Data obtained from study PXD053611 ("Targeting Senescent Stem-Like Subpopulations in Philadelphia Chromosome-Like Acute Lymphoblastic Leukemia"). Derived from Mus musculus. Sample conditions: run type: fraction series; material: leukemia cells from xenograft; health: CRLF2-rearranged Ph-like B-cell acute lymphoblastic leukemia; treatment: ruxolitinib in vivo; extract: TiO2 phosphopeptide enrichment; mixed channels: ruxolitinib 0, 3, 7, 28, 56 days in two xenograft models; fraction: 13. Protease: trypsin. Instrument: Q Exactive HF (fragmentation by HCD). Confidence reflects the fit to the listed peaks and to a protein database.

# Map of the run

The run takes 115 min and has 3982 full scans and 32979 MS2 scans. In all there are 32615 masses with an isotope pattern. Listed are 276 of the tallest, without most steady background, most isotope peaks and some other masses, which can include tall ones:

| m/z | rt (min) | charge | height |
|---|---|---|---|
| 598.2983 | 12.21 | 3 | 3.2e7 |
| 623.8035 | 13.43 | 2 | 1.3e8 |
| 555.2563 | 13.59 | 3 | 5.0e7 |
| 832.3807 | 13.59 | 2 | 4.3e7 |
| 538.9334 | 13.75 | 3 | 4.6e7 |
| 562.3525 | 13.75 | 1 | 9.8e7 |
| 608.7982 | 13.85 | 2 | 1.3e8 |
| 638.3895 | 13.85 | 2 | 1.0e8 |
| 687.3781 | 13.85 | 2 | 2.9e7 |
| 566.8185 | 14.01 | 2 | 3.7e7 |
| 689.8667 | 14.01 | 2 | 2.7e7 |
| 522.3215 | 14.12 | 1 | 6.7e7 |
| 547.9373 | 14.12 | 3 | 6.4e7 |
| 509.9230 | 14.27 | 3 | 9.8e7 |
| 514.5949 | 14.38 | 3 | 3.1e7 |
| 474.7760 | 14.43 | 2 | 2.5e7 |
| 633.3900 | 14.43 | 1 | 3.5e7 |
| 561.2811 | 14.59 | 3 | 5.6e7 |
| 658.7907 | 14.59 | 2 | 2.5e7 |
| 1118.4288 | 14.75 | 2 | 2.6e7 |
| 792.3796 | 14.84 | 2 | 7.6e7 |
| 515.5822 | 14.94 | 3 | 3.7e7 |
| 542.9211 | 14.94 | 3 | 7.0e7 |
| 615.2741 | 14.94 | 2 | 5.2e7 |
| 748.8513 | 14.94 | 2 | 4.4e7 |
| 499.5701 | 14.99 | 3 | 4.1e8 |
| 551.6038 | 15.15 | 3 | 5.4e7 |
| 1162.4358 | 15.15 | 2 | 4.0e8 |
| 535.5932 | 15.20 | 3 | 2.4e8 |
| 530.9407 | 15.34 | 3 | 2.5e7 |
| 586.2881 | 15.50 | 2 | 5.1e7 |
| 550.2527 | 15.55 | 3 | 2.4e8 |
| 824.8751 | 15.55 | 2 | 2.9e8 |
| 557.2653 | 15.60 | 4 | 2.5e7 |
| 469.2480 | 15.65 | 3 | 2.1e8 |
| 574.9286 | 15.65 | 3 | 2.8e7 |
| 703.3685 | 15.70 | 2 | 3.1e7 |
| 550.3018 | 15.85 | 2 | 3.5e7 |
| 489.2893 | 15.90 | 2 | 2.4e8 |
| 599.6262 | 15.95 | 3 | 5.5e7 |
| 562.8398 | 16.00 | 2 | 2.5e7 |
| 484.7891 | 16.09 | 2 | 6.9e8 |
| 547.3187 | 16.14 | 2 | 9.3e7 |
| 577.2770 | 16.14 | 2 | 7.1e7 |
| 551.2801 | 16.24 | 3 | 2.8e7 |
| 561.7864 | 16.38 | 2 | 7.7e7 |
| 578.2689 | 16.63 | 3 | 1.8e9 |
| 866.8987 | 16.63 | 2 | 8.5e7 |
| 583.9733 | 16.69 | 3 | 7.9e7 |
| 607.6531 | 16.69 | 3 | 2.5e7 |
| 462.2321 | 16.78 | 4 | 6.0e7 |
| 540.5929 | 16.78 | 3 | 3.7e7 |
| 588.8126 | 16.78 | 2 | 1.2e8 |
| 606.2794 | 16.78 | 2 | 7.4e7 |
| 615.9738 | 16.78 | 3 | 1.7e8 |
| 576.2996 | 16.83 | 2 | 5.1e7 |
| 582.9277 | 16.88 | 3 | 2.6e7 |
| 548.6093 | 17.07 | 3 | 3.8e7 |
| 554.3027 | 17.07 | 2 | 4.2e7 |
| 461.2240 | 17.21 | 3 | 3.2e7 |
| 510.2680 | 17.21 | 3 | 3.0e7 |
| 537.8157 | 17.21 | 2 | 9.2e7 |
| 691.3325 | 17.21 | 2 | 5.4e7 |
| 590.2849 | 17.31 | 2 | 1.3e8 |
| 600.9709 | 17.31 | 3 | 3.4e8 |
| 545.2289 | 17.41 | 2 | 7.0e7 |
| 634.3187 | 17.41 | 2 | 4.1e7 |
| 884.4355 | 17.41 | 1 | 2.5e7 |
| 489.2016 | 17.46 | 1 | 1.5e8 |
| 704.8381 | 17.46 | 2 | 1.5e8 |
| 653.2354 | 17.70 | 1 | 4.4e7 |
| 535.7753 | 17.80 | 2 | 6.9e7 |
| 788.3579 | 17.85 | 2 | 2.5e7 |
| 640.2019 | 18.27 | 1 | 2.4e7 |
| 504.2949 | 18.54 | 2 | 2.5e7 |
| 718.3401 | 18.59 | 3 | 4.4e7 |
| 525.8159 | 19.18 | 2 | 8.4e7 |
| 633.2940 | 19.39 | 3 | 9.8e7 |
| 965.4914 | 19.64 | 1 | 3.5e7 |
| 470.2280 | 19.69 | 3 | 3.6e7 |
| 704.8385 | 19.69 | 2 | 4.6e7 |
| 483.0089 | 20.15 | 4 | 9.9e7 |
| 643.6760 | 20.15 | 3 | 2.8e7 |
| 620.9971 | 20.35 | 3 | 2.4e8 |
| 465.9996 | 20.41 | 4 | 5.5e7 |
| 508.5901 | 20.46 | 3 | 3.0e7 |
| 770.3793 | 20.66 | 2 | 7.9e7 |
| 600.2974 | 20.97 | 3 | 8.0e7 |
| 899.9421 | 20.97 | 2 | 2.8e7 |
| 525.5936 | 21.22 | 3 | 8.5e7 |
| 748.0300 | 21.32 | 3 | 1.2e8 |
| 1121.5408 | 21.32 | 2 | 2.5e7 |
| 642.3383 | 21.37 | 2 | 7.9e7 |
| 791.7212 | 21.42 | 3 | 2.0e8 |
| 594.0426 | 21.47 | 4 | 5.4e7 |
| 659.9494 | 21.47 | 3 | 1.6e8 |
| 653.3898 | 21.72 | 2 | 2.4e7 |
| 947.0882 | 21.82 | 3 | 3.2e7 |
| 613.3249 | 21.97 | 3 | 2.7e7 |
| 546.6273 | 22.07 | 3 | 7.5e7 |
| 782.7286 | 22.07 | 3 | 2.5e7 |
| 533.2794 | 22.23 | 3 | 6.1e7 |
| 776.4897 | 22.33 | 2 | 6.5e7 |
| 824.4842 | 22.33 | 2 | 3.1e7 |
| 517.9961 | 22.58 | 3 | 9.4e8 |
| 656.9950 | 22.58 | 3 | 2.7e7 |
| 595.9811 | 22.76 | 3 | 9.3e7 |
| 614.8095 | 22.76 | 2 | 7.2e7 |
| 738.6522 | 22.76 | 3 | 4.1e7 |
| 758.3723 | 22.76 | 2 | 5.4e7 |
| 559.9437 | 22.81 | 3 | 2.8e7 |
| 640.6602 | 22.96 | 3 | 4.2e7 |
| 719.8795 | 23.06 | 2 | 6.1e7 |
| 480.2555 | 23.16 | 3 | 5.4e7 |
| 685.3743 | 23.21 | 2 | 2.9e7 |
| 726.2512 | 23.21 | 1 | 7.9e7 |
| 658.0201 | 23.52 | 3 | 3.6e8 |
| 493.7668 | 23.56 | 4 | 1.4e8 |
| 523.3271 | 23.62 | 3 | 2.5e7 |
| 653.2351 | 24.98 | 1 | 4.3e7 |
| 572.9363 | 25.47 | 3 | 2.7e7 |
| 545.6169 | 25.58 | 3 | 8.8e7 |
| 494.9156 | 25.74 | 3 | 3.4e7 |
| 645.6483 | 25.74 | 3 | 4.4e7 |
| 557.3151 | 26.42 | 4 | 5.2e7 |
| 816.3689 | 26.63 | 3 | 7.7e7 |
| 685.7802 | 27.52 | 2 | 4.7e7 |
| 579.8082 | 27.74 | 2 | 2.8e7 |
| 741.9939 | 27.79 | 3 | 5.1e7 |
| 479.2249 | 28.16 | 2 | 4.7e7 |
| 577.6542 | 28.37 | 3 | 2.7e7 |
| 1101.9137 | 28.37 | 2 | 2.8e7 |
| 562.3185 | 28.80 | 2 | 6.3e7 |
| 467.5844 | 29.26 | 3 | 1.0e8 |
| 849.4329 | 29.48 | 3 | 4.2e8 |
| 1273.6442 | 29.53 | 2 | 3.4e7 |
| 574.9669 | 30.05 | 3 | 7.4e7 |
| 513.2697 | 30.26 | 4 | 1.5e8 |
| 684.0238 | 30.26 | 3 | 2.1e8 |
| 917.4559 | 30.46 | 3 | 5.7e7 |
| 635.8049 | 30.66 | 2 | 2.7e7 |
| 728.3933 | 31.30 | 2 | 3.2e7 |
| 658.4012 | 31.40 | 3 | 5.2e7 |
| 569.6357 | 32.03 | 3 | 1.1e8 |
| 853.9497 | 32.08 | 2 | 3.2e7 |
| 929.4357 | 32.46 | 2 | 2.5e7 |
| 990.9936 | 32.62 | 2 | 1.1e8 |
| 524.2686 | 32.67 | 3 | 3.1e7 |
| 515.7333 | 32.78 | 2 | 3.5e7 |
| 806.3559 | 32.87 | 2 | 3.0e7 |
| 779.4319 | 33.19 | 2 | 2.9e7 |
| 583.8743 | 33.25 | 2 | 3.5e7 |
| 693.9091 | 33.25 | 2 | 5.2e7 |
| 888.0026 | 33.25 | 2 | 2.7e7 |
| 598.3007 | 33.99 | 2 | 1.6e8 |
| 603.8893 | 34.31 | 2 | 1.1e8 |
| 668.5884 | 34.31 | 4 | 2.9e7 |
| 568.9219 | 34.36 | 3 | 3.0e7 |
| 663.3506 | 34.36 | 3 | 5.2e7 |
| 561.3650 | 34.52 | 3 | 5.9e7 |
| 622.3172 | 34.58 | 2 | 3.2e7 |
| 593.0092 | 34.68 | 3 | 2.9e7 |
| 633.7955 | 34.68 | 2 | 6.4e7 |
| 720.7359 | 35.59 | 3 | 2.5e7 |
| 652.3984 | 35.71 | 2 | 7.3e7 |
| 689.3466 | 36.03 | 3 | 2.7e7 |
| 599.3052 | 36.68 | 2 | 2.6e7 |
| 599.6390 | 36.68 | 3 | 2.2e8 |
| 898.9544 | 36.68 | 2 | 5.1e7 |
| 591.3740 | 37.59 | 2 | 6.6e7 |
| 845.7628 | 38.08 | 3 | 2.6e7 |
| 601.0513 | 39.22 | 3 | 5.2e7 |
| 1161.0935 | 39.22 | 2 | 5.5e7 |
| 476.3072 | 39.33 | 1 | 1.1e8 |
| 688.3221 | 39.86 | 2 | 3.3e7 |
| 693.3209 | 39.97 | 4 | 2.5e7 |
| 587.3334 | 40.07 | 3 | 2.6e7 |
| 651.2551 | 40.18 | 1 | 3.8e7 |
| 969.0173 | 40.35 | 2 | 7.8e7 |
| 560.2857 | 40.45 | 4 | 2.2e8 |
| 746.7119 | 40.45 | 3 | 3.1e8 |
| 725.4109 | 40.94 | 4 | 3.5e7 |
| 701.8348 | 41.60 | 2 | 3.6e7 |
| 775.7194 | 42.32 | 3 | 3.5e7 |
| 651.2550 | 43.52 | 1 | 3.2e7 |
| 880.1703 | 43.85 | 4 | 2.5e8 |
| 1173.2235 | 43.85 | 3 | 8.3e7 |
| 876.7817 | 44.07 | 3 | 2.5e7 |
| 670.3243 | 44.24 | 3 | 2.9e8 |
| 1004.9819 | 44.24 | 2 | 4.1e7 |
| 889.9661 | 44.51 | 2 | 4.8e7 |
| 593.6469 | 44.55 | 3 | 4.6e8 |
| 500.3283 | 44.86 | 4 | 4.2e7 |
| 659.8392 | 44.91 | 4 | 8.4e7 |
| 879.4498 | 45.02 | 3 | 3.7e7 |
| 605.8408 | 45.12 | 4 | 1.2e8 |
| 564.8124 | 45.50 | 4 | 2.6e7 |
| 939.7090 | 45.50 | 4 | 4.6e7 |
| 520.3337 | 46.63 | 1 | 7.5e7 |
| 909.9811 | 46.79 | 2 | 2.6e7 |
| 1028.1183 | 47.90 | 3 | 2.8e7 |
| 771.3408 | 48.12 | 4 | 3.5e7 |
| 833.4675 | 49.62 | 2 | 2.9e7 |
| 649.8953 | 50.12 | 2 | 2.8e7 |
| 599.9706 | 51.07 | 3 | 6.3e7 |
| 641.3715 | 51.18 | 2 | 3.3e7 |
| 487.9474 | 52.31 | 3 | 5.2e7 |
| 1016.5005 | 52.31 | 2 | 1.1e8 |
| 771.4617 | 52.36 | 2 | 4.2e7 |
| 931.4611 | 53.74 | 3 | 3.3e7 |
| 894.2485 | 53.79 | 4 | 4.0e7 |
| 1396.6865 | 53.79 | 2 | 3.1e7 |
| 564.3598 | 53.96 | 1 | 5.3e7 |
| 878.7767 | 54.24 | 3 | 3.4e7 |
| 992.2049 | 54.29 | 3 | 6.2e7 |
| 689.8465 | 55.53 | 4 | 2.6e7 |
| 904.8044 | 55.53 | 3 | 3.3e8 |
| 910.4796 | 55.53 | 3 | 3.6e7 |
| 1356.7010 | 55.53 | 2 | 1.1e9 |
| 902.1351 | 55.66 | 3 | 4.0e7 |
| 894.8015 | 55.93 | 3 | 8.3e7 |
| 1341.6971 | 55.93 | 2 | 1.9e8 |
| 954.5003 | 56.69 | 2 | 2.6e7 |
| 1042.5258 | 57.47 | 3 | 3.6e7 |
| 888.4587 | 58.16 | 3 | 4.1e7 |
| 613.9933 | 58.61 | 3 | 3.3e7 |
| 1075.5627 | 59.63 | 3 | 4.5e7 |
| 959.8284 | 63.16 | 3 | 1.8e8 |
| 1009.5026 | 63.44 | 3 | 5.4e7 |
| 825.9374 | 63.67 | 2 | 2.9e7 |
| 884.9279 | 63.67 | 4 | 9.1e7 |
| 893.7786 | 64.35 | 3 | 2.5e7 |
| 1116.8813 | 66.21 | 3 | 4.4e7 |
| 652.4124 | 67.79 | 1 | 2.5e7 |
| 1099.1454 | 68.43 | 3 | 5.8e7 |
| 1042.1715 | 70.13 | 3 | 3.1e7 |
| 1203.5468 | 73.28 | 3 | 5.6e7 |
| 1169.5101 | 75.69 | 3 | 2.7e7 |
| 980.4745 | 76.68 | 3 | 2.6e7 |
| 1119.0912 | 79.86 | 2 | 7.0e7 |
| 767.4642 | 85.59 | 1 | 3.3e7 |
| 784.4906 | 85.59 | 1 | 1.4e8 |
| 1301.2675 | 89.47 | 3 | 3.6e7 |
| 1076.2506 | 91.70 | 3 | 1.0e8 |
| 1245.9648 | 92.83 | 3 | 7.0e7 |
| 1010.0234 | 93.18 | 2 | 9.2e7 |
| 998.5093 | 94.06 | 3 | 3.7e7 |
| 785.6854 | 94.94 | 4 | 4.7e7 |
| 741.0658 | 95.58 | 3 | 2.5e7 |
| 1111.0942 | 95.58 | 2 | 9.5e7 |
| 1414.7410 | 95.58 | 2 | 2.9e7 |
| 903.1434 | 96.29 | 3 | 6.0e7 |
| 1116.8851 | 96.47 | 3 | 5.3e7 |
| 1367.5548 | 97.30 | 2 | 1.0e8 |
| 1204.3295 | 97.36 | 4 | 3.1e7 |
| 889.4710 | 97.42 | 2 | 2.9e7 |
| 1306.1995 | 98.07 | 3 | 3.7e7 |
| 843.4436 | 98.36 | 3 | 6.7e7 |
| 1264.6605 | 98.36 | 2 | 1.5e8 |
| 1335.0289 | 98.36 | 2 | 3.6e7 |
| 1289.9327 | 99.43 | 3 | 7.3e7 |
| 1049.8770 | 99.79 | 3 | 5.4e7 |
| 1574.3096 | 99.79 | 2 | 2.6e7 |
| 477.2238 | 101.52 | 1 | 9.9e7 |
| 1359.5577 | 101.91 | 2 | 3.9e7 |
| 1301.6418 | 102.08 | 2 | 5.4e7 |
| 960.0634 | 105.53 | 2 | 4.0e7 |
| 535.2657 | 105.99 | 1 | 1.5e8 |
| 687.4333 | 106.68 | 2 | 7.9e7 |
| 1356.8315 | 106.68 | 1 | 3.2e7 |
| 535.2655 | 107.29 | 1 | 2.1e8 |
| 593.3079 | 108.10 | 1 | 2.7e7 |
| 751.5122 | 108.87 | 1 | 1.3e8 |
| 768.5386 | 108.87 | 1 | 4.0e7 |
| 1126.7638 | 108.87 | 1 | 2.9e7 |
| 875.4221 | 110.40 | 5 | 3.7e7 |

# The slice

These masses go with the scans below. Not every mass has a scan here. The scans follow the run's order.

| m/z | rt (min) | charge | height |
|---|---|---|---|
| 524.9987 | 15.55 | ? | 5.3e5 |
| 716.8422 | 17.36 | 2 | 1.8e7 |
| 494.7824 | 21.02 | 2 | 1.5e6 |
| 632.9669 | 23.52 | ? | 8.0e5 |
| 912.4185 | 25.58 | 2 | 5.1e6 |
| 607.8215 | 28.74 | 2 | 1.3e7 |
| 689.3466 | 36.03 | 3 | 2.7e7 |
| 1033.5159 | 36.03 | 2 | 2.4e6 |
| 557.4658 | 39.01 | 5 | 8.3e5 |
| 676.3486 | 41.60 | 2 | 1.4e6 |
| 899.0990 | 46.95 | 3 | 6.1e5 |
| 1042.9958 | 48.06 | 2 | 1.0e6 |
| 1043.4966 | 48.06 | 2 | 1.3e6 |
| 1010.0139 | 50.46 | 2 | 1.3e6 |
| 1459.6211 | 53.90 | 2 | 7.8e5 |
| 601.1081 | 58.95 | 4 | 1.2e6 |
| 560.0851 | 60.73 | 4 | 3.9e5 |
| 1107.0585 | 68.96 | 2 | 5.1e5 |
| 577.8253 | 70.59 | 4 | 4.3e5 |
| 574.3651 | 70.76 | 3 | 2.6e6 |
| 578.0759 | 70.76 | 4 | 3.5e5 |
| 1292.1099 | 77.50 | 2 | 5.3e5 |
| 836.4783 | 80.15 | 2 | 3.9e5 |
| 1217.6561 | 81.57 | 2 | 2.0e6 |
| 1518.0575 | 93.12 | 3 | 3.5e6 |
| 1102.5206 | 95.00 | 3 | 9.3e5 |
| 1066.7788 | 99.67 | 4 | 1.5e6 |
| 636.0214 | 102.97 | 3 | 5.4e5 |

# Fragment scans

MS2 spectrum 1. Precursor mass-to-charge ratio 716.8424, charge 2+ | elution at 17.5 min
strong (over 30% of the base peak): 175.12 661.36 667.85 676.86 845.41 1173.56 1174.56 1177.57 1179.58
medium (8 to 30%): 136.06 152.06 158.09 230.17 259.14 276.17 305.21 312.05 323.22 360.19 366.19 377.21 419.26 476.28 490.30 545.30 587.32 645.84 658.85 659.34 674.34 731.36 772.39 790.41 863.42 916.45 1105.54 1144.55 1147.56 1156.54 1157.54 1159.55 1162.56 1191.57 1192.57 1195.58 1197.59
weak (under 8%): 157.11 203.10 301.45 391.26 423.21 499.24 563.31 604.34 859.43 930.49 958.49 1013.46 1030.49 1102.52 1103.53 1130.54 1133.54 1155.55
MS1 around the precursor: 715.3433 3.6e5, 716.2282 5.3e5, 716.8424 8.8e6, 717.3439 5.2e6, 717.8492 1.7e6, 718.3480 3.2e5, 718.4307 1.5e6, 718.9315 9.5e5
Shortlist:
1. (tmtpro)-NGS(ph)EGNITTR (0.99)
Annotated peaks: y(1)-H2O = 157.11; y(1)-NH3 = 158.09; y(1) = 175.12; internal TT = 203.10; y(2)-NH3 = 259.14; y(2) = 276.17; whole tag = 305.21; y(3)-NH3 = 360.19; y(3) = 377.21; a(1) = 391.26; b(1) = 419.26; b(2) = 476.28; y(4) = 490.30; b(3)-H3PO4 = 545.30; y(5)-NH3 = 587.32; y(5) = 604.34; y(6) = 661.36; precursor-H3PO4^2+ = 667.85; b(4)-H3PO4 = 674.34; b(5)-H3PO4 = 731.36; y(7)-H2O = 772.39; y(7) = 790.41; b(6)-H3PO4 = 845.41; y(8)-H3PO4 = 859.43; y(9)-H3PO4 = 916.45; b(7)-H3PO4 = 958.49

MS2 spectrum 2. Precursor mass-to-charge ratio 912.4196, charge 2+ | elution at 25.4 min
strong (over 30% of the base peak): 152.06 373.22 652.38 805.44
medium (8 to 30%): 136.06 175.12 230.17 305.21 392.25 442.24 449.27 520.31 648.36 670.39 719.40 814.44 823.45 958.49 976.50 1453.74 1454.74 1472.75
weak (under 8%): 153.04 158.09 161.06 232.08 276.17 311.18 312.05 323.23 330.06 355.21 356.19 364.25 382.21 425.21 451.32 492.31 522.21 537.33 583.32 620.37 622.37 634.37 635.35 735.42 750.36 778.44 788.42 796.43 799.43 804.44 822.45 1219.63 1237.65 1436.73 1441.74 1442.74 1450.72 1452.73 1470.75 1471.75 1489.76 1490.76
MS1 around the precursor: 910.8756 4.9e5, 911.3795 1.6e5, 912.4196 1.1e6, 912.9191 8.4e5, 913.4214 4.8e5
Shortlist:
1. (tmtpro)-SGAQASST(ph)PLS(ph)PTR (0.60)
2. (tmtpro)-SGAQAS(ph)STPLS(ph)PTR (0.30)
3. (tmtpro)-SGAQASS(ph)TPLS(ph)PTR (0.10)
The site of the modification is ambiguous.
Annotated peaks under the best match: y(1)-NH3 = 158.09; y(1) = 175.12; y(2) = 276.17; whole tag = 305.21; y(3)-H2O = 355.21; y(3)-NH3 = 356.19; a(1) = 364.25; y(3) = 373.22; b(1) = 392.25; y(4)-H3PO4 = 442.24; b(2) = 449.27; a(3) = 492.31; b(3) = 520.31; y(4)-H2O = 522.21; a(4) = 620.37; b(4) = 648.36; y(6)-H3PO4 = 652.38; b(5) = 719.40; y(6) = 750.36; b(6)-H2O = 788.42; b(8)-H3PO4 = 976.50

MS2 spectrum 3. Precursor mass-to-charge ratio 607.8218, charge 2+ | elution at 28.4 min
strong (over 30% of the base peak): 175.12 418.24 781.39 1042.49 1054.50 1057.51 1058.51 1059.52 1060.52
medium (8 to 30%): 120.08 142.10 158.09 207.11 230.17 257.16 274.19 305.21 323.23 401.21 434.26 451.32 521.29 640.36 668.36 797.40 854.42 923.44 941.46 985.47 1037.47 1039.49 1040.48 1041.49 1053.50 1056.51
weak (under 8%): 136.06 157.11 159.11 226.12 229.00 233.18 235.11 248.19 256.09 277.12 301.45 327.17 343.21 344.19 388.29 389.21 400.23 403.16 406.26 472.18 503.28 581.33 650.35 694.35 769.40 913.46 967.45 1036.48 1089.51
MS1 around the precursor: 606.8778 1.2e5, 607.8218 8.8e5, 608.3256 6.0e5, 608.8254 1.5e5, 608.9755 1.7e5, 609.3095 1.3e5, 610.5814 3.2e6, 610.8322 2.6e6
Shortlist:
1. (tmtpro)-ESFEGSVR (0.99)
Annotated peaks: Imm-F = 120.08; y(1)-H2O = 157.11; y(1)-NH3 = 158.09; y(1) = 175.12; internal SF-CO = 207.11; internal SF = 235.11; y(2)-NH3 = 257.16; y(2) = 274.19; internal FE = 277.12; whole tag = 305.21; y(3)-H2O = 343.21; y(3)-NH3 = 344.19; y(4)-H2O = 400.23; y(4)-NH3 = 401.21; a(1) = 406.26; y(4) = 418.24; b(1) = 434.26; b(2)-H2O = 503.28; b(2) = 521.29; a(3) = 640.36; b(3)-H2O = 650.35; b(3) = 668.36; y(6) = 694.35; a(4) = 769.40; y(7) = 781.39; b(4) = 797.40; b(5) = 854.42; a(6) = 913.46; b(6)-H2O = 923.44; b(6) = 941.46

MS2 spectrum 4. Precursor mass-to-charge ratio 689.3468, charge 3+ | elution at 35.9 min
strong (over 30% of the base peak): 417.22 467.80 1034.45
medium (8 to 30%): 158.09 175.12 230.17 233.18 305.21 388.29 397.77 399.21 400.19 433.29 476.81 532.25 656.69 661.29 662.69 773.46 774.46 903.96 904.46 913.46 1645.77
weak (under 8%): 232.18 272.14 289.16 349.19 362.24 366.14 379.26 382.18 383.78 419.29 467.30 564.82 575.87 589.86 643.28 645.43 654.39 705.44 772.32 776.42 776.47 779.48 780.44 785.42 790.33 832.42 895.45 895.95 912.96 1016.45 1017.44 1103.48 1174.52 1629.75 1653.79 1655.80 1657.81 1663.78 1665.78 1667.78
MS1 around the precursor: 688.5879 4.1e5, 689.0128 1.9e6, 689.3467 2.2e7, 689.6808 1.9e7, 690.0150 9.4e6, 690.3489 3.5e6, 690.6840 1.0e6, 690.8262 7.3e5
Shortlist:
1. (tmtpro)-GK(tmtpro)AS(ph)PFEEDQNR (0.99)
Annotated peaks: y(1)-NH3 = 158.09; y(1) = 175.12; y(2)-NH3 = 272.14; y(2) = 289.16; whole tag = 305.21; b(1) = 362.24; b(2)^2+ = 397.77; y(3)-H2O = 399.21; y(3)-NH3 = 400.19; y(3) = 417.22; b(3)^2+ = 433.29; b(4)-H3PO4^2+ = 467.80; y(4) = 532.25; b(6)-H3PO4^2+ = 589.86; y(5)-H2O = 643.28; b(7)-H3PO4^2+ = 654.39; precursor-H3PO4^3+ = 656.69; y(5) = 661.29; y(6)-H2O = 772.32; b(9)-H3PO4^2+ = 776.42; y(6) = 790.33; y(8)-H2O = 1016.45; y(8)-NH3 = 1017.44; y(8) = 1034.45; y(9)-H3PO4 = 1103.48; y(10)-H3PO4 = 1174.52

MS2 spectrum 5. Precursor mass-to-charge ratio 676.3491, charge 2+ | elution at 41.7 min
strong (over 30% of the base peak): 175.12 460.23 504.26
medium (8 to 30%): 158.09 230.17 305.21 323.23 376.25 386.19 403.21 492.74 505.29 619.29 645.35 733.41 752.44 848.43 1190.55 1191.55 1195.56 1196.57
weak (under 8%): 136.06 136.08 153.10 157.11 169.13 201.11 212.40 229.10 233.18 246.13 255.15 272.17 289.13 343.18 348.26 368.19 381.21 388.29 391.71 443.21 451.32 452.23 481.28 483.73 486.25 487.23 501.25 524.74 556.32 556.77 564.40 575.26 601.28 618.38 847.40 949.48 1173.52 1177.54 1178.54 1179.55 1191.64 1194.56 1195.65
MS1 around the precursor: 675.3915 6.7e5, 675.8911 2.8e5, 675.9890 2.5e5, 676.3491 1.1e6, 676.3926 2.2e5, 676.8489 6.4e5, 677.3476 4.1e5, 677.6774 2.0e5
Shortlist:
1. (tmtpro)-AELDDTPMR (0.99)
Annotated peaks: y(1)-H2O = 157.11; y(1)-NH3 = 158.09; y(1) = 175.12; internal PM-CO = 201.11; internal PM = 229.10; y(2)-NH3 = 289.13; whole tag = 305.21; a(1) = 348.26; b(1) = 376.25; y(3)-NH3 = 386.19; y(3) = 403.21; y(4)-H2O = 486.25; y(4)-NH3 = 487.23; y(4) = 504.26; b(2) = 505.29; y(5)-H2O = 601.28; b(3) = 618.38; y(5) = 619.29; b(4) = 733.41; y(7) = 847.40; b(5) = 848.43; b(6) = 949.48

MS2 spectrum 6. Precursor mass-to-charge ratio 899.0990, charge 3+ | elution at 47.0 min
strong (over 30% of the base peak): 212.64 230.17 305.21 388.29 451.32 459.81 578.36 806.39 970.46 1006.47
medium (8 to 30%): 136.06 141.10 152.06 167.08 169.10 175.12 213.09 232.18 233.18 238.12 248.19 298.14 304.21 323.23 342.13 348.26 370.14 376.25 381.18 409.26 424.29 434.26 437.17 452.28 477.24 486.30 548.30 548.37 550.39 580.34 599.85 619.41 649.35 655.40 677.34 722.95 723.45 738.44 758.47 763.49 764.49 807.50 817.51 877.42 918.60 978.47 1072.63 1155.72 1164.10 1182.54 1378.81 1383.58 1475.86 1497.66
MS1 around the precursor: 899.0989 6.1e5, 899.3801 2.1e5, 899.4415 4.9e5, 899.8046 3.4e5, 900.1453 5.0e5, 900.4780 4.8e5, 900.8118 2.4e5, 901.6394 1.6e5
Shortlist:
1. (tmtpro)-ENEEAEPS(ph)TAPGT(ph)PTLRK(tmtpro) (0.50)
2. (tmtpro)-ENEEAEPST(ph)APGT(ph)PTLRK(tmtpro) (0.50)
The site of the modification is ambiguous.
Annotated peaks under the best match: internal AEP = 298.14; y(2)^2+ = 304.21; whole tag = 305.21; b(1) = 434.26; y(1) = 451.32; y(5)^2+ = 459.81; b(2) = 548.30; y(8)-H3PO4^2+ = 578.36; a(3) = 649.35; b(3) = 677.34; b(4) = 806.39; b(5) = 877.42; y(5) = 918.60; a(6) = 978.47; b(6) = 1006.47; y(8)-H3PO4 = 1155.72

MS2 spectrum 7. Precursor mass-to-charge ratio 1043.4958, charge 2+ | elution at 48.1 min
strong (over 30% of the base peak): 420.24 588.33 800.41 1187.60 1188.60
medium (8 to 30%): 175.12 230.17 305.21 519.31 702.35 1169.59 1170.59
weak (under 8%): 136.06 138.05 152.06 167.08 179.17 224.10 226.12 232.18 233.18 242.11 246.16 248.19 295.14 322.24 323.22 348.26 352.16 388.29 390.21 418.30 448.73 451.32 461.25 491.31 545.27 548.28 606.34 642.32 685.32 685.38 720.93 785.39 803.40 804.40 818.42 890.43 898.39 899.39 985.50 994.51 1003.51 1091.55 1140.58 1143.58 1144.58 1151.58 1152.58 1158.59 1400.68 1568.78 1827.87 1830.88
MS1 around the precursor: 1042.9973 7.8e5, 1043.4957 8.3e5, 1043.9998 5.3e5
Shortlist:
1. (tmtpro)-DVS(ph)PDPSLSTPGSAGSAR selected as M+1 (0.99)
Annotated peaks: y(1) = 175.12; internal PGS-H2O = 224.10; internal PGS = 242.11; y(2) = 246.16; whole tag = 305.21; y(4) = 390.21; b(1) = 420.24; y(5) = 461.25; a(2) = 491.31; b(2) = 519.31; y(6) = 548.28; b(3)-H3PO4 = 588.33; y(8)-NH3 = 685.32; b(4)-H3PO4 = 685.38; y(8) = 702.35; y(9)-H2O = 785.39; b(5)-H3PO4 = 800.41; y(9) = 803.40; y(9) isotope = 804.40; y(10) = 890.43; b(5) = 898.39; b(5) isotope = 899.39; y(11)-H2O = 985.50; y(11) = 1003.51; y(13)-H2O = 1169.59; y(13)-H2O isotope = 1170.59; y(13) = 1187.60; y(13) isotope = 1188.60

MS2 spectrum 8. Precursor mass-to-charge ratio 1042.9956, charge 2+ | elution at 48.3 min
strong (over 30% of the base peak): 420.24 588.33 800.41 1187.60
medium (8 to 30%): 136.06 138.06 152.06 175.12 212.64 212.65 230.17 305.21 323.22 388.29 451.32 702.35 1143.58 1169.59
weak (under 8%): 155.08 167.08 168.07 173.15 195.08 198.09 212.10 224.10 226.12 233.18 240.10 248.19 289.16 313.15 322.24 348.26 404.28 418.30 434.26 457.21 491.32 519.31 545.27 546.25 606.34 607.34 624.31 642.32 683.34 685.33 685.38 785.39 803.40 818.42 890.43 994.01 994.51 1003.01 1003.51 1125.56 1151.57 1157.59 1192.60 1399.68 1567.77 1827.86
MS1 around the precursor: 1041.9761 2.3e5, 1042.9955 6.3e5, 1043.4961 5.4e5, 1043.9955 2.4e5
Shortlist:
1. (tmtpro)-DVS(ph)PDPSLSTPGSAGSAR (0.98)
Annotated peaks: internal PG = 155.08; y(1) = 175.12; whole tag = 305.21; internal PGSA = 313.15; b(1) = 420.24; a(2) = 491.32; b(2) = 519.31; b(3)-H3PO4 = 588.33; y(8)-NH3 = 685.33; b(4)-H3PO4 = 685.38; y(8) = 702.35; y(9)-H2O = 785.39; b(5)-H3PO4 = 800.41; y(9) = 803.40; y(10) = 890.43; precursor-H3PO4^2+ = 994.01; precursor-H3PO4^2+ isotope = 994.51; y(11) = 1003.51; y(13)-H2O = 1169.59; y(13) = 1187.60; y(15) = 1399.68; y(17)-H3PO4 = 1567.77

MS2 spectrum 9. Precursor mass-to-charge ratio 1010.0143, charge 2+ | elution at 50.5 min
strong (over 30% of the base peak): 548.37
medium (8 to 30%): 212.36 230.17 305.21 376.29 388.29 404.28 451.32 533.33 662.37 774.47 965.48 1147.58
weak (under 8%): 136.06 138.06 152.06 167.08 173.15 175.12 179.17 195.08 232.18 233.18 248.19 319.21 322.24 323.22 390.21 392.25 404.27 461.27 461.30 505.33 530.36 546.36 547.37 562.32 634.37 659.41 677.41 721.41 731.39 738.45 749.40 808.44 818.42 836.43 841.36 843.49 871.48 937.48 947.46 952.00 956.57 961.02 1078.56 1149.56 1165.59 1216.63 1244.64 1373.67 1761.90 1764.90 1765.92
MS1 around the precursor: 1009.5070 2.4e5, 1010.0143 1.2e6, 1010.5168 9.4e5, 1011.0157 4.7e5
Shortlist:
1. (tmtpro)-VEESSEIS(ph)PEPK(tmtpro) (0.99)
Annotated peaks: whole tag = 305.21; a(1) = 376.29; b(1) = 404.28; y(1) = 451.32; a(2) = 505.33; y(2)-H2O = 530.36; b(2) = 533.33; y(2) = 548.37; a(3) = 634.37; y(3)-H2O = 659.41; b(3) = 662.37; y(3) = 677.41; a(4) = 721.41; b(4)-H2O = 731.39; b(4) = 749.40; y(4) = 774.47; a(5) = 808.44; b(5)-H2O = 818.42; b(5) = 836.43; y(5)-H3PO4 = 843.49; a(6) = 937.48; b(6)-H2O = 947.46; y(6)-H3PO4 = 956.57; precursor-H3PO4^2+ = 961.02; b(6) = 965.48; b(7) = 1078.56; b(8)-H3PO4 = 1147.58; y(7)-H2O = 1165.59; b(9)-H3PO4 = 1244.64; b(10)-H3PO4 = 1373.67

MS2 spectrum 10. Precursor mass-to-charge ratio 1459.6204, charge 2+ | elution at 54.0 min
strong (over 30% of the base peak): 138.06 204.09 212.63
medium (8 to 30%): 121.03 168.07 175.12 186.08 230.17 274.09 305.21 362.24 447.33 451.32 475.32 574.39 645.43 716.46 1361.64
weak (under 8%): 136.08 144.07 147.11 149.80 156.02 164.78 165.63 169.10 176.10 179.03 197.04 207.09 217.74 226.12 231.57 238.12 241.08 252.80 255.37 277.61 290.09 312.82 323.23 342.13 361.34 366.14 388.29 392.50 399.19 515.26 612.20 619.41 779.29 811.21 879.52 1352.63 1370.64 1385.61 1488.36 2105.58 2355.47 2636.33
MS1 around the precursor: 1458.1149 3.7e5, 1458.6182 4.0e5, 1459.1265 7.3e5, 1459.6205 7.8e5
Shortlist:
1. (tmtpro)-GLVAAYS(ph)GES(ph)DSEEEQERGGPER selected as M+2 (0.70)
2. (tmtpro)-GLVAAYS(ph)GESDS(ph)EEEQERGGPER selected as M+2 (0.10)
3. (tmtpro)-GLVAAYSGES(ph)DS(ph)EEEQERGGPER selected as M+2 (0.05)
The site of the modification is ambiguous.
Annotated peaks under the best match: Imm-Y = 136.08; y(1) = 175.12; whole tag = 305.21; b(1) = 362.24; a(2) = 447.33; b(2) = 475.32; y(5) = 515.26; b(3) = 574.39; b(4) = 645.43; b(5) = 716.46; b(6) = 879.52; y(12)-NH3 = 1385.61

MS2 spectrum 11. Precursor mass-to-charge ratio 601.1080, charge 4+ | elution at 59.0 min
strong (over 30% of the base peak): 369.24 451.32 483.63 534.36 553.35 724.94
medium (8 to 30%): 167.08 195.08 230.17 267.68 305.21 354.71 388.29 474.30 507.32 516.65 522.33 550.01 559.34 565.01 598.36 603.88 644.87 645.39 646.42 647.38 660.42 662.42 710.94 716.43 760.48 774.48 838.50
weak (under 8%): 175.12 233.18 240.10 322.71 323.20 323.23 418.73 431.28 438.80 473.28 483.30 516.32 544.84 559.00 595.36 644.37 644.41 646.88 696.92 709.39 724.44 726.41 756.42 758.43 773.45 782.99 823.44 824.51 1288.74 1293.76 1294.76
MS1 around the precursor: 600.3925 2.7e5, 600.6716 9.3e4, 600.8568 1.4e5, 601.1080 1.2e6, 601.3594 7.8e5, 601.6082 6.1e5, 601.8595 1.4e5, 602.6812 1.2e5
Shortlist:
1. (tmtpro)-RK(tmtpro)PDTIEVQQM(ox)K(tmtpro) (0.99)
Annotated peaks: whole tag = 305.21; b(4)^3+ = 369.24; b(2)-NH3^2+ = 438.80; y(1) = 451.32; b(7)^3+ = 483.63; b(8)^3+ = 516.65; y(2)-CH4SO = 534.36; b(4)-NH3^2+ = 544.84; b(4)^2+ = 553.35; b(9)^3+ = 559.34; b(5)-NH3^2+ = 595.36; y(2) = 598.36; b(5)^2+ = 603.88; internal K(tmtpro)PD = 645.39; b(6)^2+ = 660.42; y(3)-CH4SO = 662.42; y(3)-NH3 = 709.39; b(7)-NH3^2+ = 716.43; b(7)^2+ = 724.94; y(3) = 726.41; b(8)^2+ = 774.48; b(9)^2+ = 838.50

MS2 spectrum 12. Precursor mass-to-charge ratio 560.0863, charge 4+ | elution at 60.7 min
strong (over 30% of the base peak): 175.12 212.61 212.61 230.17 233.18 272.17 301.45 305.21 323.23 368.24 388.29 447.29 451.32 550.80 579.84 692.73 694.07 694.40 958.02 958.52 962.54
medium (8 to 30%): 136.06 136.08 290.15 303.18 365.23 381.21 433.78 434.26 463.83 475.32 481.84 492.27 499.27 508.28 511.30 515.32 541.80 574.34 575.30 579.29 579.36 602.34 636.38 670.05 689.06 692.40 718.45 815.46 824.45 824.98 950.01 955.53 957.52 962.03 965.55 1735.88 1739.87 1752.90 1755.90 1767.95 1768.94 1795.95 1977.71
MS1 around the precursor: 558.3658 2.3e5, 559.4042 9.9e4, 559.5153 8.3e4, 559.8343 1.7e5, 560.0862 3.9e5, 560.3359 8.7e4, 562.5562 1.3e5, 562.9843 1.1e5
Shortlist:
1. (tmtpro)-EK(tmtpro)YEITEQRK(tmtpro) selected as M+1 (0.99)
Annotated peaks: Imm-Y = 136.08; whole tag = 305.21; y(3)^2+ = 368.24; b(2)^2+ = 433.78; b(1) = 434.26; y(1) = 451.32; b(3)^2+ = 515.32; b(4)^2+ = 579.84; b(5)^2+ = 636.38; y(3)-NH3 = 718.45; b(8)^2+ = 815.46

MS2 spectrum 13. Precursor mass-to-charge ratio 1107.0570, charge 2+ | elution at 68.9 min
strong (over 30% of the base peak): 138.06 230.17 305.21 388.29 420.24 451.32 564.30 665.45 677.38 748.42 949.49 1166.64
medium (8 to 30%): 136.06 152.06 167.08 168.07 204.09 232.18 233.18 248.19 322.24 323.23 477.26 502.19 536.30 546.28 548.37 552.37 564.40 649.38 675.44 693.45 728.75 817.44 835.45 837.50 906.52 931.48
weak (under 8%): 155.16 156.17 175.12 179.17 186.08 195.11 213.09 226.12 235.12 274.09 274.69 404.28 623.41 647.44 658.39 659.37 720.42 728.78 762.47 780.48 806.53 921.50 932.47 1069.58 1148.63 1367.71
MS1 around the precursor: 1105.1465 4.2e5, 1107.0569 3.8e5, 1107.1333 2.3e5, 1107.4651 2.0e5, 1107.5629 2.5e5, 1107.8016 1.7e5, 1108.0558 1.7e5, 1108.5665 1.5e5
Shortlist:
1. (tmtpro)-DGSLASNPYS(ph)GDLTK(tmtpro) (0.99)
Annotated peaks: whole tag = 305.21; b(1) = 420.24; y(1) = 451.32; b(2) = 477.26; a(3) = 536.30; b(3)-H2O = 546.28; y(2) = 552.37; b(3) = 564.30; y(3)-H2O = 647.44; a(4) = 649.38; b(4)-H2O = 659.37; y(3) = 665.45; b(4) = 677.38; a(5) = 720.42; b(5) = 748.42; y(4)-H2O = 762.47; y(4) = 780.48; b(6)-H2O = 817.44; b(6) = 835.45; y(5) = 837.50; y(6)-H3PO4 = 906.52; a(7) = 921.50; b(7)-H2O = 931.48; b(7)-NH3 = 932.47; b(7) = 949.49; y(7)-H3PO4 = 1069.58; y(8)-H3PO4 = 1166.64; y(10)-H3PO4 = 1367.71

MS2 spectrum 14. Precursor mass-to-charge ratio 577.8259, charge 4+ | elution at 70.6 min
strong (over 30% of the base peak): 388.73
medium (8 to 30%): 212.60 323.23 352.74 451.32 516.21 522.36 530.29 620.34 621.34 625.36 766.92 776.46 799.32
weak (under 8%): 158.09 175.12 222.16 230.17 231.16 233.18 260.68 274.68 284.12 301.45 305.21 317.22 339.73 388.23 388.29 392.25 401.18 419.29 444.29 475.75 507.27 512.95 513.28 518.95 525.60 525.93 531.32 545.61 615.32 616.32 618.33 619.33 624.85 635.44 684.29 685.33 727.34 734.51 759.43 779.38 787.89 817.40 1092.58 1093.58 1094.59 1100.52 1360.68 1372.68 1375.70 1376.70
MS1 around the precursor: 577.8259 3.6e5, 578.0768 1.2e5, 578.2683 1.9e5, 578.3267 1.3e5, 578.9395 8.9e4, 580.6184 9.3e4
Shortlist:
1. (tmtpro)-RSLDPADERDDVLAK(tmtpro) (0.99)
Annotated peaks: b(1)^2+ = 231.16; b(2)^2+ = 274.68; internal DPA = 284.12; whole tag = 305.21; b(4)^2+ = 388.73; internal DER = 401.18; y(1) = 451.32; internal DERD = 516.21; y(2) = 522.36; b(11)^3+ = 525.60; b(11)^3+ isotope = 525.93; b(7)^2+ = 530.29; b(2)-NH3 = 531.32; y(8)^2+ = 625.36; y(3) = 635.44; internal PADERD = 684.29; y(4) = 734.51; b(4)-NH3 = 759.43; y(11)^2+ = 766.92; b(4) = 776.46; b(11)-NH3^2+ = 779.38; b(11)^2+ = 787.89

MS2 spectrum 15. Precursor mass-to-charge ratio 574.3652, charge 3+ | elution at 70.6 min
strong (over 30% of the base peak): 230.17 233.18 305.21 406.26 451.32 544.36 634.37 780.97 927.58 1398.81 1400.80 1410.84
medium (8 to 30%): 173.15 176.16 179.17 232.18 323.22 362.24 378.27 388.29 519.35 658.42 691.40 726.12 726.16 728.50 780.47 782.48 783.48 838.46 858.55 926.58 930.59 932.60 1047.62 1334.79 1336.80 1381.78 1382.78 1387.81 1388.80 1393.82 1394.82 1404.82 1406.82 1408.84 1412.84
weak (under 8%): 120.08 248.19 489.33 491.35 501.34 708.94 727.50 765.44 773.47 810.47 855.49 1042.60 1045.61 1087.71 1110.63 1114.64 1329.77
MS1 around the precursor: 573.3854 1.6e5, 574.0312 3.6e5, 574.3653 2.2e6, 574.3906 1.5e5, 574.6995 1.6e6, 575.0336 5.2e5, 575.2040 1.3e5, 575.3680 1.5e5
Shortlist:
1. (tmtpro)-TLDGFK(tmtpro)K(tmtpro) (0.99)
Annotated peaks: Imm-F = 120.08; whole tag = 305.21; a(1) = 378.27; b(1) = 406.26; y(1) = 451.32; a(2) = 491.35; b(2)-H2O = 501.34; b(2) = 519.35; y(4)^2+ = 544.36; b(3) = 634.37; y(6)^2+ = 658.42; b(4) = 691.40; a(5) = 810.47; b(5) = 838.46; y(4) = 1087.71

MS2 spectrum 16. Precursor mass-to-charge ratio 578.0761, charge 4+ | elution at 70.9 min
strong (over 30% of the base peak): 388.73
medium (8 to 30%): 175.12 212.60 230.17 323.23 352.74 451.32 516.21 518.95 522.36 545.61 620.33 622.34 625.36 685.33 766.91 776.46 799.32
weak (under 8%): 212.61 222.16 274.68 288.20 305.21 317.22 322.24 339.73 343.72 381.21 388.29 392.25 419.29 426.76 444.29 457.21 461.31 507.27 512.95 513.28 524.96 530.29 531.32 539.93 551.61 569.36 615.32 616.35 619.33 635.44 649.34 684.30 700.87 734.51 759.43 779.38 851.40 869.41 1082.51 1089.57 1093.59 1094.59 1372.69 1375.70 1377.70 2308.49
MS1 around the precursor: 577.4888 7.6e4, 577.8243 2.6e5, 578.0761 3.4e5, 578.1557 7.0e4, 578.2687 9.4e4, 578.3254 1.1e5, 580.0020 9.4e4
Shortlist:
1. (tmtpro)-RSLDPADERDDVLAK(tmtpro) selected as M+1 (0.99)
Annotated peaks: b(2)^2+ = 274.68; whole tag = 305.21; b(4)^2+ = 388.73; y(1) = 451.32; b(1) = 461.31; internal DERD = 516.21; y(2) = 522.36; b(7)^2+ = 530.29; b(2)-NH3 = 531.32; y(8)-H2O^2+ = 616.35; y(8)^2+ = 625.36; y(3) = 635.44; internal PADERD = 684.30; y(4) = 734.51; b(4)-NH3 = 759.43; y(11)^2+ = 766.91; b(4) = 776.46; b(11)-NH3^2+ = 779.38

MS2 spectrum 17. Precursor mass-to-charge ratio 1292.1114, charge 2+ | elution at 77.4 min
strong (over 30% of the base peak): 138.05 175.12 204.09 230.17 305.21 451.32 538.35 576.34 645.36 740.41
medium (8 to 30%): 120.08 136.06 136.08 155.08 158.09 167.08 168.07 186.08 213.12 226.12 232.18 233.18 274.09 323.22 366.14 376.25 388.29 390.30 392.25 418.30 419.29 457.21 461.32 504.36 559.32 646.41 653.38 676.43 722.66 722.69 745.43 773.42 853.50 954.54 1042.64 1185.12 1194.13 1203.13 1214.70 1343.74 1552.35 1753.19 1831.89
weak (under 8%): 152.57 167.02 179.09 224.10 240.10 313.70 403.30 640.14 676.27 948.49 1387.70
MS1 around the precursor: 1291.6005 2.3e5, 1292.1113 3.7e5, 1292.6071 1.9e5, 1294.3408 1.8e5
Shortlist:
1. (tmtpro)-RDS(ph)QSS(ph)NEFLTISDSK(tmtpro) selected as M+1 (0.45)
2. (tmtpro)-RDS(ph)QS(ph)SNEFLTISDSK(tmtpro) selected as M+1 (0.35)
3. (tmtpro)-RDSQS(ph)S(ph)NEFLTISDSK(tmtpro) selected as M+1 (0.15)
The site of the modification is ambiguous.
Annotated peaks under the best match: Imm-F = 120.08; whole tag = 305.21; y(1) = 451.32; b(1) = 461.32; y(2) = 538.35; b(2)-NH3 = 559.32; b(2) = 576.34; b(3)-H3PO4 = 645.36; y(3) = 653.38; y(4) = 740.41; b(4)-H3PO4 = 773.42; y(5) = 853.50; y(6) = 954.54; y(8) = 1214.70; y(9) = 1343.74

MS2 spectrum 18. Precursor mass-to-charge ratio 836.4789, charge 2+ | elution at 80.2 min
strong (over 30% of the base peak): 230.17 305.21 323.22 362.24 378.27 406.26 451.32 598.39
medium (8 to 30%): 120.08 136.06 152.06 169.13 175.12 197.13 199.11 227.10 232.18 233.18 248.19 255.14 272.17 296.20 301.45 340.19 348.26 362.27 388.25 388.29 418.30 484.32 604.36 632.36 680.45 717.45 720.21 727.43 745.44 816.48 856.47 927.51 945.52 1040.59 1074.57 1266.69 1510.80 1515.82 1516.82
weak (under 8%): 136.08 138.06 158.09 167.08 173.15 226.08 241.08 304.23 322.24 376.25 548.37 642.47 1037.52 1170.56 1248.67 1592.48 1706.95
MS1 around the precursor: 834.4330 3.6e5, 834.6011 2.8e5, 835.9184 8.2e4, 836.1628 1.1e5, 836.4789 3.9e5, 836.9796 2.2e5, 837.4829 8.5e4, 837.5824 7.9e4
Shortlist:
1. (tmtpro)-TPELAEEFK(tmtpro) (0.99)
Annotated peaks: Imm-F = 120.08; whole tag = 305.21; internal PEL = 340.19; a(1) = 378.27; b(1) = 406.26; y(1) = 451.32; y(2) = 598.39; a(3) = 604.36; b(3) = 632.36; a(4) = 717.45; y(3) = 727.43; b(4) = 745.44; b(5) = 816.48; y(4) = 856.47; y(5) = 927.51; b(6) = 945.52; y(6) = 1040.59; b(7) = 1074.57; y(8)-H2O = 1248.67; y(8) = 1266.69

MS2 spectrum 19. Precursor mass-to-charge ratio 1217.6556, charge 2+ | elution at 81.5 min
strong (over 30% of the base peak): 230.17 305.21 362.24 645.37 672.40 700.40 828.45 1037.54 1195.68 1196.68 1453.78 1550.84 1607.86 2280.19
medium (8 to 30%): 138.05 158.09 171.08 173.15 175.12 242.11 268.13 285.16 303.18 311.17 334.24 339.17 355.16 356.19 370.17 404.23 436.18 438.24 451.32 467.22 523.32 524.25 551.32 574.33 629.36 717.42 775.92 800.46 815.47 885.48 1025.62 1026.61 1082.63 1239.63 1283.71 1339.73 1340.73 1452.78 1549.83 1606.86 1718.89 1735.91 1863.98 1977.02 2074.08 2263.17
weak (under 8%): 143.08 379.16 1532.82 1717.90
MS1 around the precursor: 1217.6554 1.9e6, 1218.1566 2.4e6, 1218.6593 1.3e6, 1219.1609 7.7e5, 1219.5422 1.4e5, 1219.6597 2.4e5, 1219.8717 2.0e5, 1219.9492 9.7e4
Shortlist:
1. (tmtpro)-GPP(ox)GAQGPP(ox)GSP(ox)GPLGIAGLTGAR (0.70)
Annotated peaks: internal P(ox)G-CO = 143.08; y(1)-NH3 = 158.09; internal P(ox)G = 171.08; y(1) = 175.12; internal P(ox)GA = 242.11; internal PP(ox)G = 268.13; y(3) = 303.18; whole tag = 305.21; a(1) = 334.24; internal PP(ox)GA = 339.17; internal PP(ox)GS = 355.16; b(1) = 362.24; internal P(ox)GAQ = 370.17; y(4) = 404.23; internal P(ox)GPLG = 438.24; internal PP(ox)GAQ = 467.22; internal PP(ox)GAQG = 524.25; internal P(ox)GPLGI = 551.32; y(6) = 574.33; b(4) = 629.36; y(7) = 645.37; a(5) = 672.40; b(5) = 700.40; a(6) = 800.46; y(9) = 815.47; b(6) = 828.45; b(7) = 885.48; y(11) = 1025.62; y(11) isotope = 1026.61; y(12) = 1082.63; y(13) = 1195.68; y(13) isotope = 1196.68; b(11) = 1239.63; y(15) = 1339.73; y(15) isotope = 1340.73; y(16) = 1452.78; y(17) = 1549.83; y(18) = 1606.86; y(19)-NH3 = 1717.90; y(19)-NH3 isotope = 1718.89

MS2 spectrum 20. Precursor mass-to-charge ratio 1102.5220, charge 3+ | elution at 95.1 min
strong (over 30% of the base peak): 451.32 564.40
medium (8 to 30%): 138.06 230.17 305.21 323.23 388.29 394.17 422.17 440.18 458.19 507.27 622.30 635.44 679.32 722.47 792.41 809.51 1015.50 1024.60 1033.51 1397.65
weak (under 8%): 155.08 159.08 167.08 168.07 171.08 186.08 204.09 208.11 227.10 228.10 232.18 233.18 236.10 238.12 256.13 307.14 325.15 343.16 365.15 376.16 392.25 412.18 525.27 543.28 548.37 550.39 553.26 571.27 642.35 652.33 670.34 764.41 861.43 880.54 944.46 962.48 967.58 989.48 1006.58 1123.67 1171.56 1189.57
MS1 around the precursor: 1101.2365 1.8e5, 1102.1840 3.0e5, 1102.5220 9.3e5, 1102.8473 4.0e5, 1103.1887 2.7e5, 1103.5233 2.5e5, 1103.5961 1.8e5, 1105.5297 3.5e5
Shortlist:
1. (tmtpro)-SDDGLS(ph)TASS(ph)PEPGTSDLVGSASSALK(tmtpro) selected as M+1 (0.40)
2. (tmtpro)-SDDGLST(ph)ASS(ph)PEPGTSDLVGSASSALK(tmtpro) selected as M+1 (0.10)
3. (tmtpro)-SDDGLS(ph)TASSPEPGTS(ph)DLVGSASSALK(tmtpro) selected as M+1 (0.10)
4. (tmtpro)-SDDGLS(ph)TAS(ph)SPEPGTSDLVGSASSALK(tmtpro) selected as M+1 (0.05)
The site of the modification is ambiguous.
Annotated peaks under the best match: internal PG = 155.08; internal AS = 159.08; internal PE = 227.10; internal PGT-H2O = 238.12; internal PGT = 256.13; whole tag = 305.21; internal PGTS = 343.16; b(1) = 392.25; y(1) = 451.32; internal PGTSD = 458.19; b(2) = 507.27; y(2) = 564.40; internal PGTSDL = 571.27; b(3) = 622.30; y(3) = 635.44; b(4) = 679.32; y(4) = 722.47; a(5) = 764.41; b(5) = 792.41; y(5) = 809.51; b(6)-H3PO4 = 861.43; y(6) = 880.54; b(7)-H3PO4 = 962.48; y(7) = 967.58; y(8)-H2O = 1006.58; y(8) = 1024.60; b(8)-H3PO4 = 1033.51; y(9) = 1123.67

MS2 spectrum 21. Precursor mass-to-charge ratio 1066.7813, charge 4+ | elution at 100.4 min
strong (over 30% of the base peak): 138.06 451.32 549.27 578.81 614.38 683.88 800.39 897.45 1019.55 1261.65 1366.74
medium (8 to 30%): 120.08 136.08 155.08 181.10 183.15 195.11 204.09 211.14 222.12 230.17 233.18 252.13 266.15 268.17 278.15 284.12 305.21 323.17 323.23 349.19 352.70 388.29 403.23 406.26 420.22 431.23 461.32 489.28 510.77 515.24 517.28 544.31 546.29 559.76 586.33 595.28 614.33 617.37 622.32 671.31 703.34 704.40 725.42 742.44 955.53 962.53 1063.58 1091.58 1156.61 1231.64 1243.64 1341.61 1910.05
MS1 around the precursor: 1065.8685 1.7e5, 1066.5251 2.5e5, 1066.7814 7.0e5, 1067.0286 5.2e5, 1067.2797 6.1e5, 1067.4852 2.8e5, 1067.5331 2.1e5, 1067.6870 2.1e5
Shortlist:
1. (tmtpro)-RSS(ph)SSSAAAST(ph)PPPGPPAPADPLGYLPLHGGYQYK(tmtpro) selected as M+1 (0.25)
2. (tmtpro)-RS(ph)SSSSAAAST(ph)PPPGPPAPADPLGYLPLHGGYQYK(tmtpro) selected as M+1 (0.25)
3. (tmtpro)-RSSS(ph)SSAAAST(ph)PPPGPPAPADPLGYLPLHGGYQYK(tmtpro) selected as M+1 (0.20)
4. (tmtpro)-RSS(ph)SSSAAAS(ph)TPPPGPPAPADPLGYLPLHGGYQYK(tmtpro) selected as M+1 (0.05)
The site of the modification is ambiguous.
Annotated peaks under the best match: Imm-Y = 136.08; internal PG = 155.08; internal PL-CO = 183.15; internal PP = 195.11; internal PL = 211.14; internal PPG = 252.13; internal PPA = 266.15; internal PLG = 268.17; internal PAD = 284.12; whole tag = 305.21; internal GPPA = 323.17; internal PPPG = 349.19; b(4)-H3PO4^2+ = 352.70; internal PGPPA = 420.22; internal PLGY = 431.23; y(1) = 451.32; b(1) = 461.32; b(8)-H3PO4^2+ = 510.77; b(7)-H2O^2+ = 515.24; internal PPGPPA = 517.28; internal PLGYL = 544.31; b(9)-H3PO4^2+ = 546.29; internal PPAPAD = 549.27; b(8)^2+ = 559.76; y(7)^2+ = 578.81; b(9)^2+ = 595.28; y(2) = 614.38; b(3)-H3PO4 = 617.37; y(9)^2+ = 683.88; b(4)-H3PO4 = 704.40; y(3)-NH3 = 725.42; y(3) = 742.44; y(14)^2+ = 955.53; y(5) = 962.53; y(6) = 1019.55; b(9)-H3PO4 = 1091.58; y(7) = 1156.61; y(9) = 1366.74; y(14) = 1910.05

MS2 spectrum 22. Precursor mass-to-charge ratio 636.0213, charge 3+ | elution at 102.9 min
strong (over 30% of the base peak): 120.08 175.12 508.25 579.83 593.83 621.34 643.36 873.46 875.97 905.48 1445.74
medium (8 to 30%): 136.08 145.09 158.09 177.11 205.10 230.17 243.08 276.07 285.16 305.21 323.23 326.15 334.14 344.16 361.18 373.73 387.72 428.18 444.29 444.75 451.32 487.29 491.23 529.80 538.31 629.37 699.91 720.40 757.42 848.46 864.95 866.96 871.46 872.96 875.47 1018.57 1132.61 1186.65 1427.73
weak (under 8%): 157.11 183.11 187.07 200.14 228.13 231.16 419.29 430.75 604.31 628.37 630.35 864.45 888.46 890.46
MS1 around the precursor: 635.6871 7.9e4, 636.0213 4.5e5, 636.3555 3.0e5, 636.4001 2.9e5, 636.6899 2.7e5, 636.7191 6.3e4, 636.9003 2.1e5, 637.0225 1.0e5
Shortlist:
1. (tmtpro)-RPSENLGQVLFGER (0.99)
Annotated peaks: Imm-F = 120.08; y(1)-H2O = 157.11; y(1)-NH3 = 158.09; y(1) = 175.12; internal GE = 187.07; internal NL-CO = 200.14; internal FG = 205.10; internal NL = 228.13; b(1)^2+ = 231.16; internal NLG = 285.16; whole tag = 305.21; internal FGE = 334.14; y(3)-NH3 = 344.16; y(3) = 361.18; b(4)^2+ = 387.72; internal PSEN = 428.18; b(5)^2+ = 444.75; y(4)-NH3 = 491.23; y(4) = 508.25; b(7)^2+ = 529.80; b(8)^2+ = 593.83; y(5)-NH3 = 604.31; y(5) = 621.34; b(3)-NH3 = 628.37; precursor-NH3^3+ = 630.35; b(9)^2+ = 643.36; b(10)^2+ = 699.91; y(6) = 720.40; b(4)-NH3 = 757.42; y(7) = 848.46; b(5)-NH3 = 871.46; y(8)-NH3 = 888.46; y(8) = 905.48; y(9) = 1018.57; y(10) = 1132.61; b(8) = 1186.65; y(13)-H2O = 1427.73; y(13) = 1445.74

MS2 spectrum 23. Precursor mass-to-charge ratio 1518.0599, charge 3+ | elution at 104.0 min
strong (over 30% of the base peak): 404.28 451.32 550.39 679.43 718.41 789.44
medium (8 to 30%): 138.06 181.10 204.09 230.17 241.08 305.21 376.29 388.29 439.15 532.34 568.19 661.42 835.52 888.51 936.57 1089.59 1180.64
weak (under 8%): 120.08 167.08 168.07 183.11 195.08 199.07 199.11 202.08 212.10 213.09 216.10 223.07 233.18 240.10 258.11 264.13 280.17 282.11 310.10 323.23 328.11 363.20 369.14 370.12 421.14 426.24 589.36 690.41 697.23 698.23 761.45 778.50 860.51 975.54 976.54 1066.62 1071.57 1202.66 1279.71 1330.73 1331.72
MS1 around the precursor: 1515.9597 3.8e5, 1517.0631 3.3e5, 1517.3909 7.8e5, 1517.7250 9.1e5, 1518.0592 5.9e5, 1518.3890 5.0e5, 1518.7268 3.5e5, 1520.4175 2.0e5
Shortlist: unknown

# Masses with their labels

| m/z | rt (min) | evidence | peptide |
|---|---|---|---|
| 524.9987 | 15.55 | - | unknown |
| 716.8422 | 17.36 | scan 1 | (tmtpro)-NGS(ph)EGNITTR |
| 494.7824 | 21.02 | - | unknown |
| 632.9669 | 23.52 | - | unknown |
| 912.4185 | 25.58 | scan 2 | (tmtpro)-SGAQASST(ph)PLS(ph)PTR (site uncertain) |
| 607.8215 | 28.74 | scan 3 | (tmtpro)-ESFEGSVR |
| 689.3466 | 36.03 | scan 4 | (tmtpro)-GK(tmtpro)AS(ph)PFEEDQNR |
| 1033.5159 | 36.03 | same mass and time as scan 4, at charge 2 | (tmtpro)-GK(tmtpro)AS(ph)PFEEDQNR |
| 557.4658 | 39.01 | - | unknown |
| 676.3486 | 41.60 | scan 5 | (tmtpro)-AELDDTPMR |
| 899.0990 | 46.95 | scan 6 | (tmtpro)-ENEEAEPS(ph)TAPGT(ph)PTLRK(tmtpro) (site uncertain) |
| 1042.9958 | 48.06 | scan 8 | (tmtpro)-DVS(ph)PDPSLSTPGSAGSAR |
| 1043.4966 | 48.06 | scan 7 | (tmtpro)-DVS(ph)PDPSLSTPGSAGSAR selected as M+1 |
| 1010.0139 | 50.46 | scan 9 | (tmtpro)-VEESSEIS(ph)PEPK(tmtpro) |
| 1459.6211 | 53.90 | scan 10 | (tmtpro)-GLVAAYS(ph)GES(ph)DSEEEQERGGPER selected as M+2 (site uncertain) |
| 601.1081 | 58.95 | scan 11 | (tmtpro)-RK(tmtpro)PDTIEVQQM(ox)K(tmtpro) |
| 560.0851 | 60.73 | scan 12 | (tmtpro)-EK(tmtpro)YEITEQRK(tmtpro) selected as M+1 |
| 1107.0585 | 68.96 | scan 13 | (tmtpro)-DGSLASNPYS(ph)GDLTK(tmtpro) |
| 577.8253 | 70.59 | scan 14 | (tmtpro)-RSLDPADERDDVLAK(tmtpro) |
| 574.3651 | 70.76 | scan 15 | (tmtpro)-TLDGFK(tmtpro)K(tmtpro) |
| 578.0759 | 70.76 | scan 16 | (tmtpro)-RSLDPADERDDVLAK(tmtpro) selected as M+1 |
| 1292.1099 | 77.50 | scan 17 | (tmtpro)-RDS(ph)QSS(ph)NEFLTISDSK(tmtpro) selected as M+1 (site uncertain) |
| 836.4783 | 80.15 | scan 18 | (tmtpro)-TPELAEEFK(tmtpro) |
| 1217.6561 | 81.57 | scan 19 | (tmtpro)-GPP(ox)GAQGPP(ox)GSP(ox)GPLGIAGLTGAR (uncertain) |
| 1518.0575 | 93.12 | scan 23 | unknown |
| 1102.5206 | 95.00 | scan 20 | (tmtpro)-SDDGLS(ph)TASS(ph)PEPGTSDLVGSASSALK(tmtpro) selected as M+1 (only a guess) |
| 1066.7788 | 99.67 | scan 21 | (tmtpro)-RSS(ph)SSSAAAST(ph)PPPGPPAPADPLGYLPLHGGYQYK(tmtpro) selected as M+1 (only a guess) |
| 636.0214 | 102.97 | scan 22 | (tmtpro)-RPSENLGQVLFGER |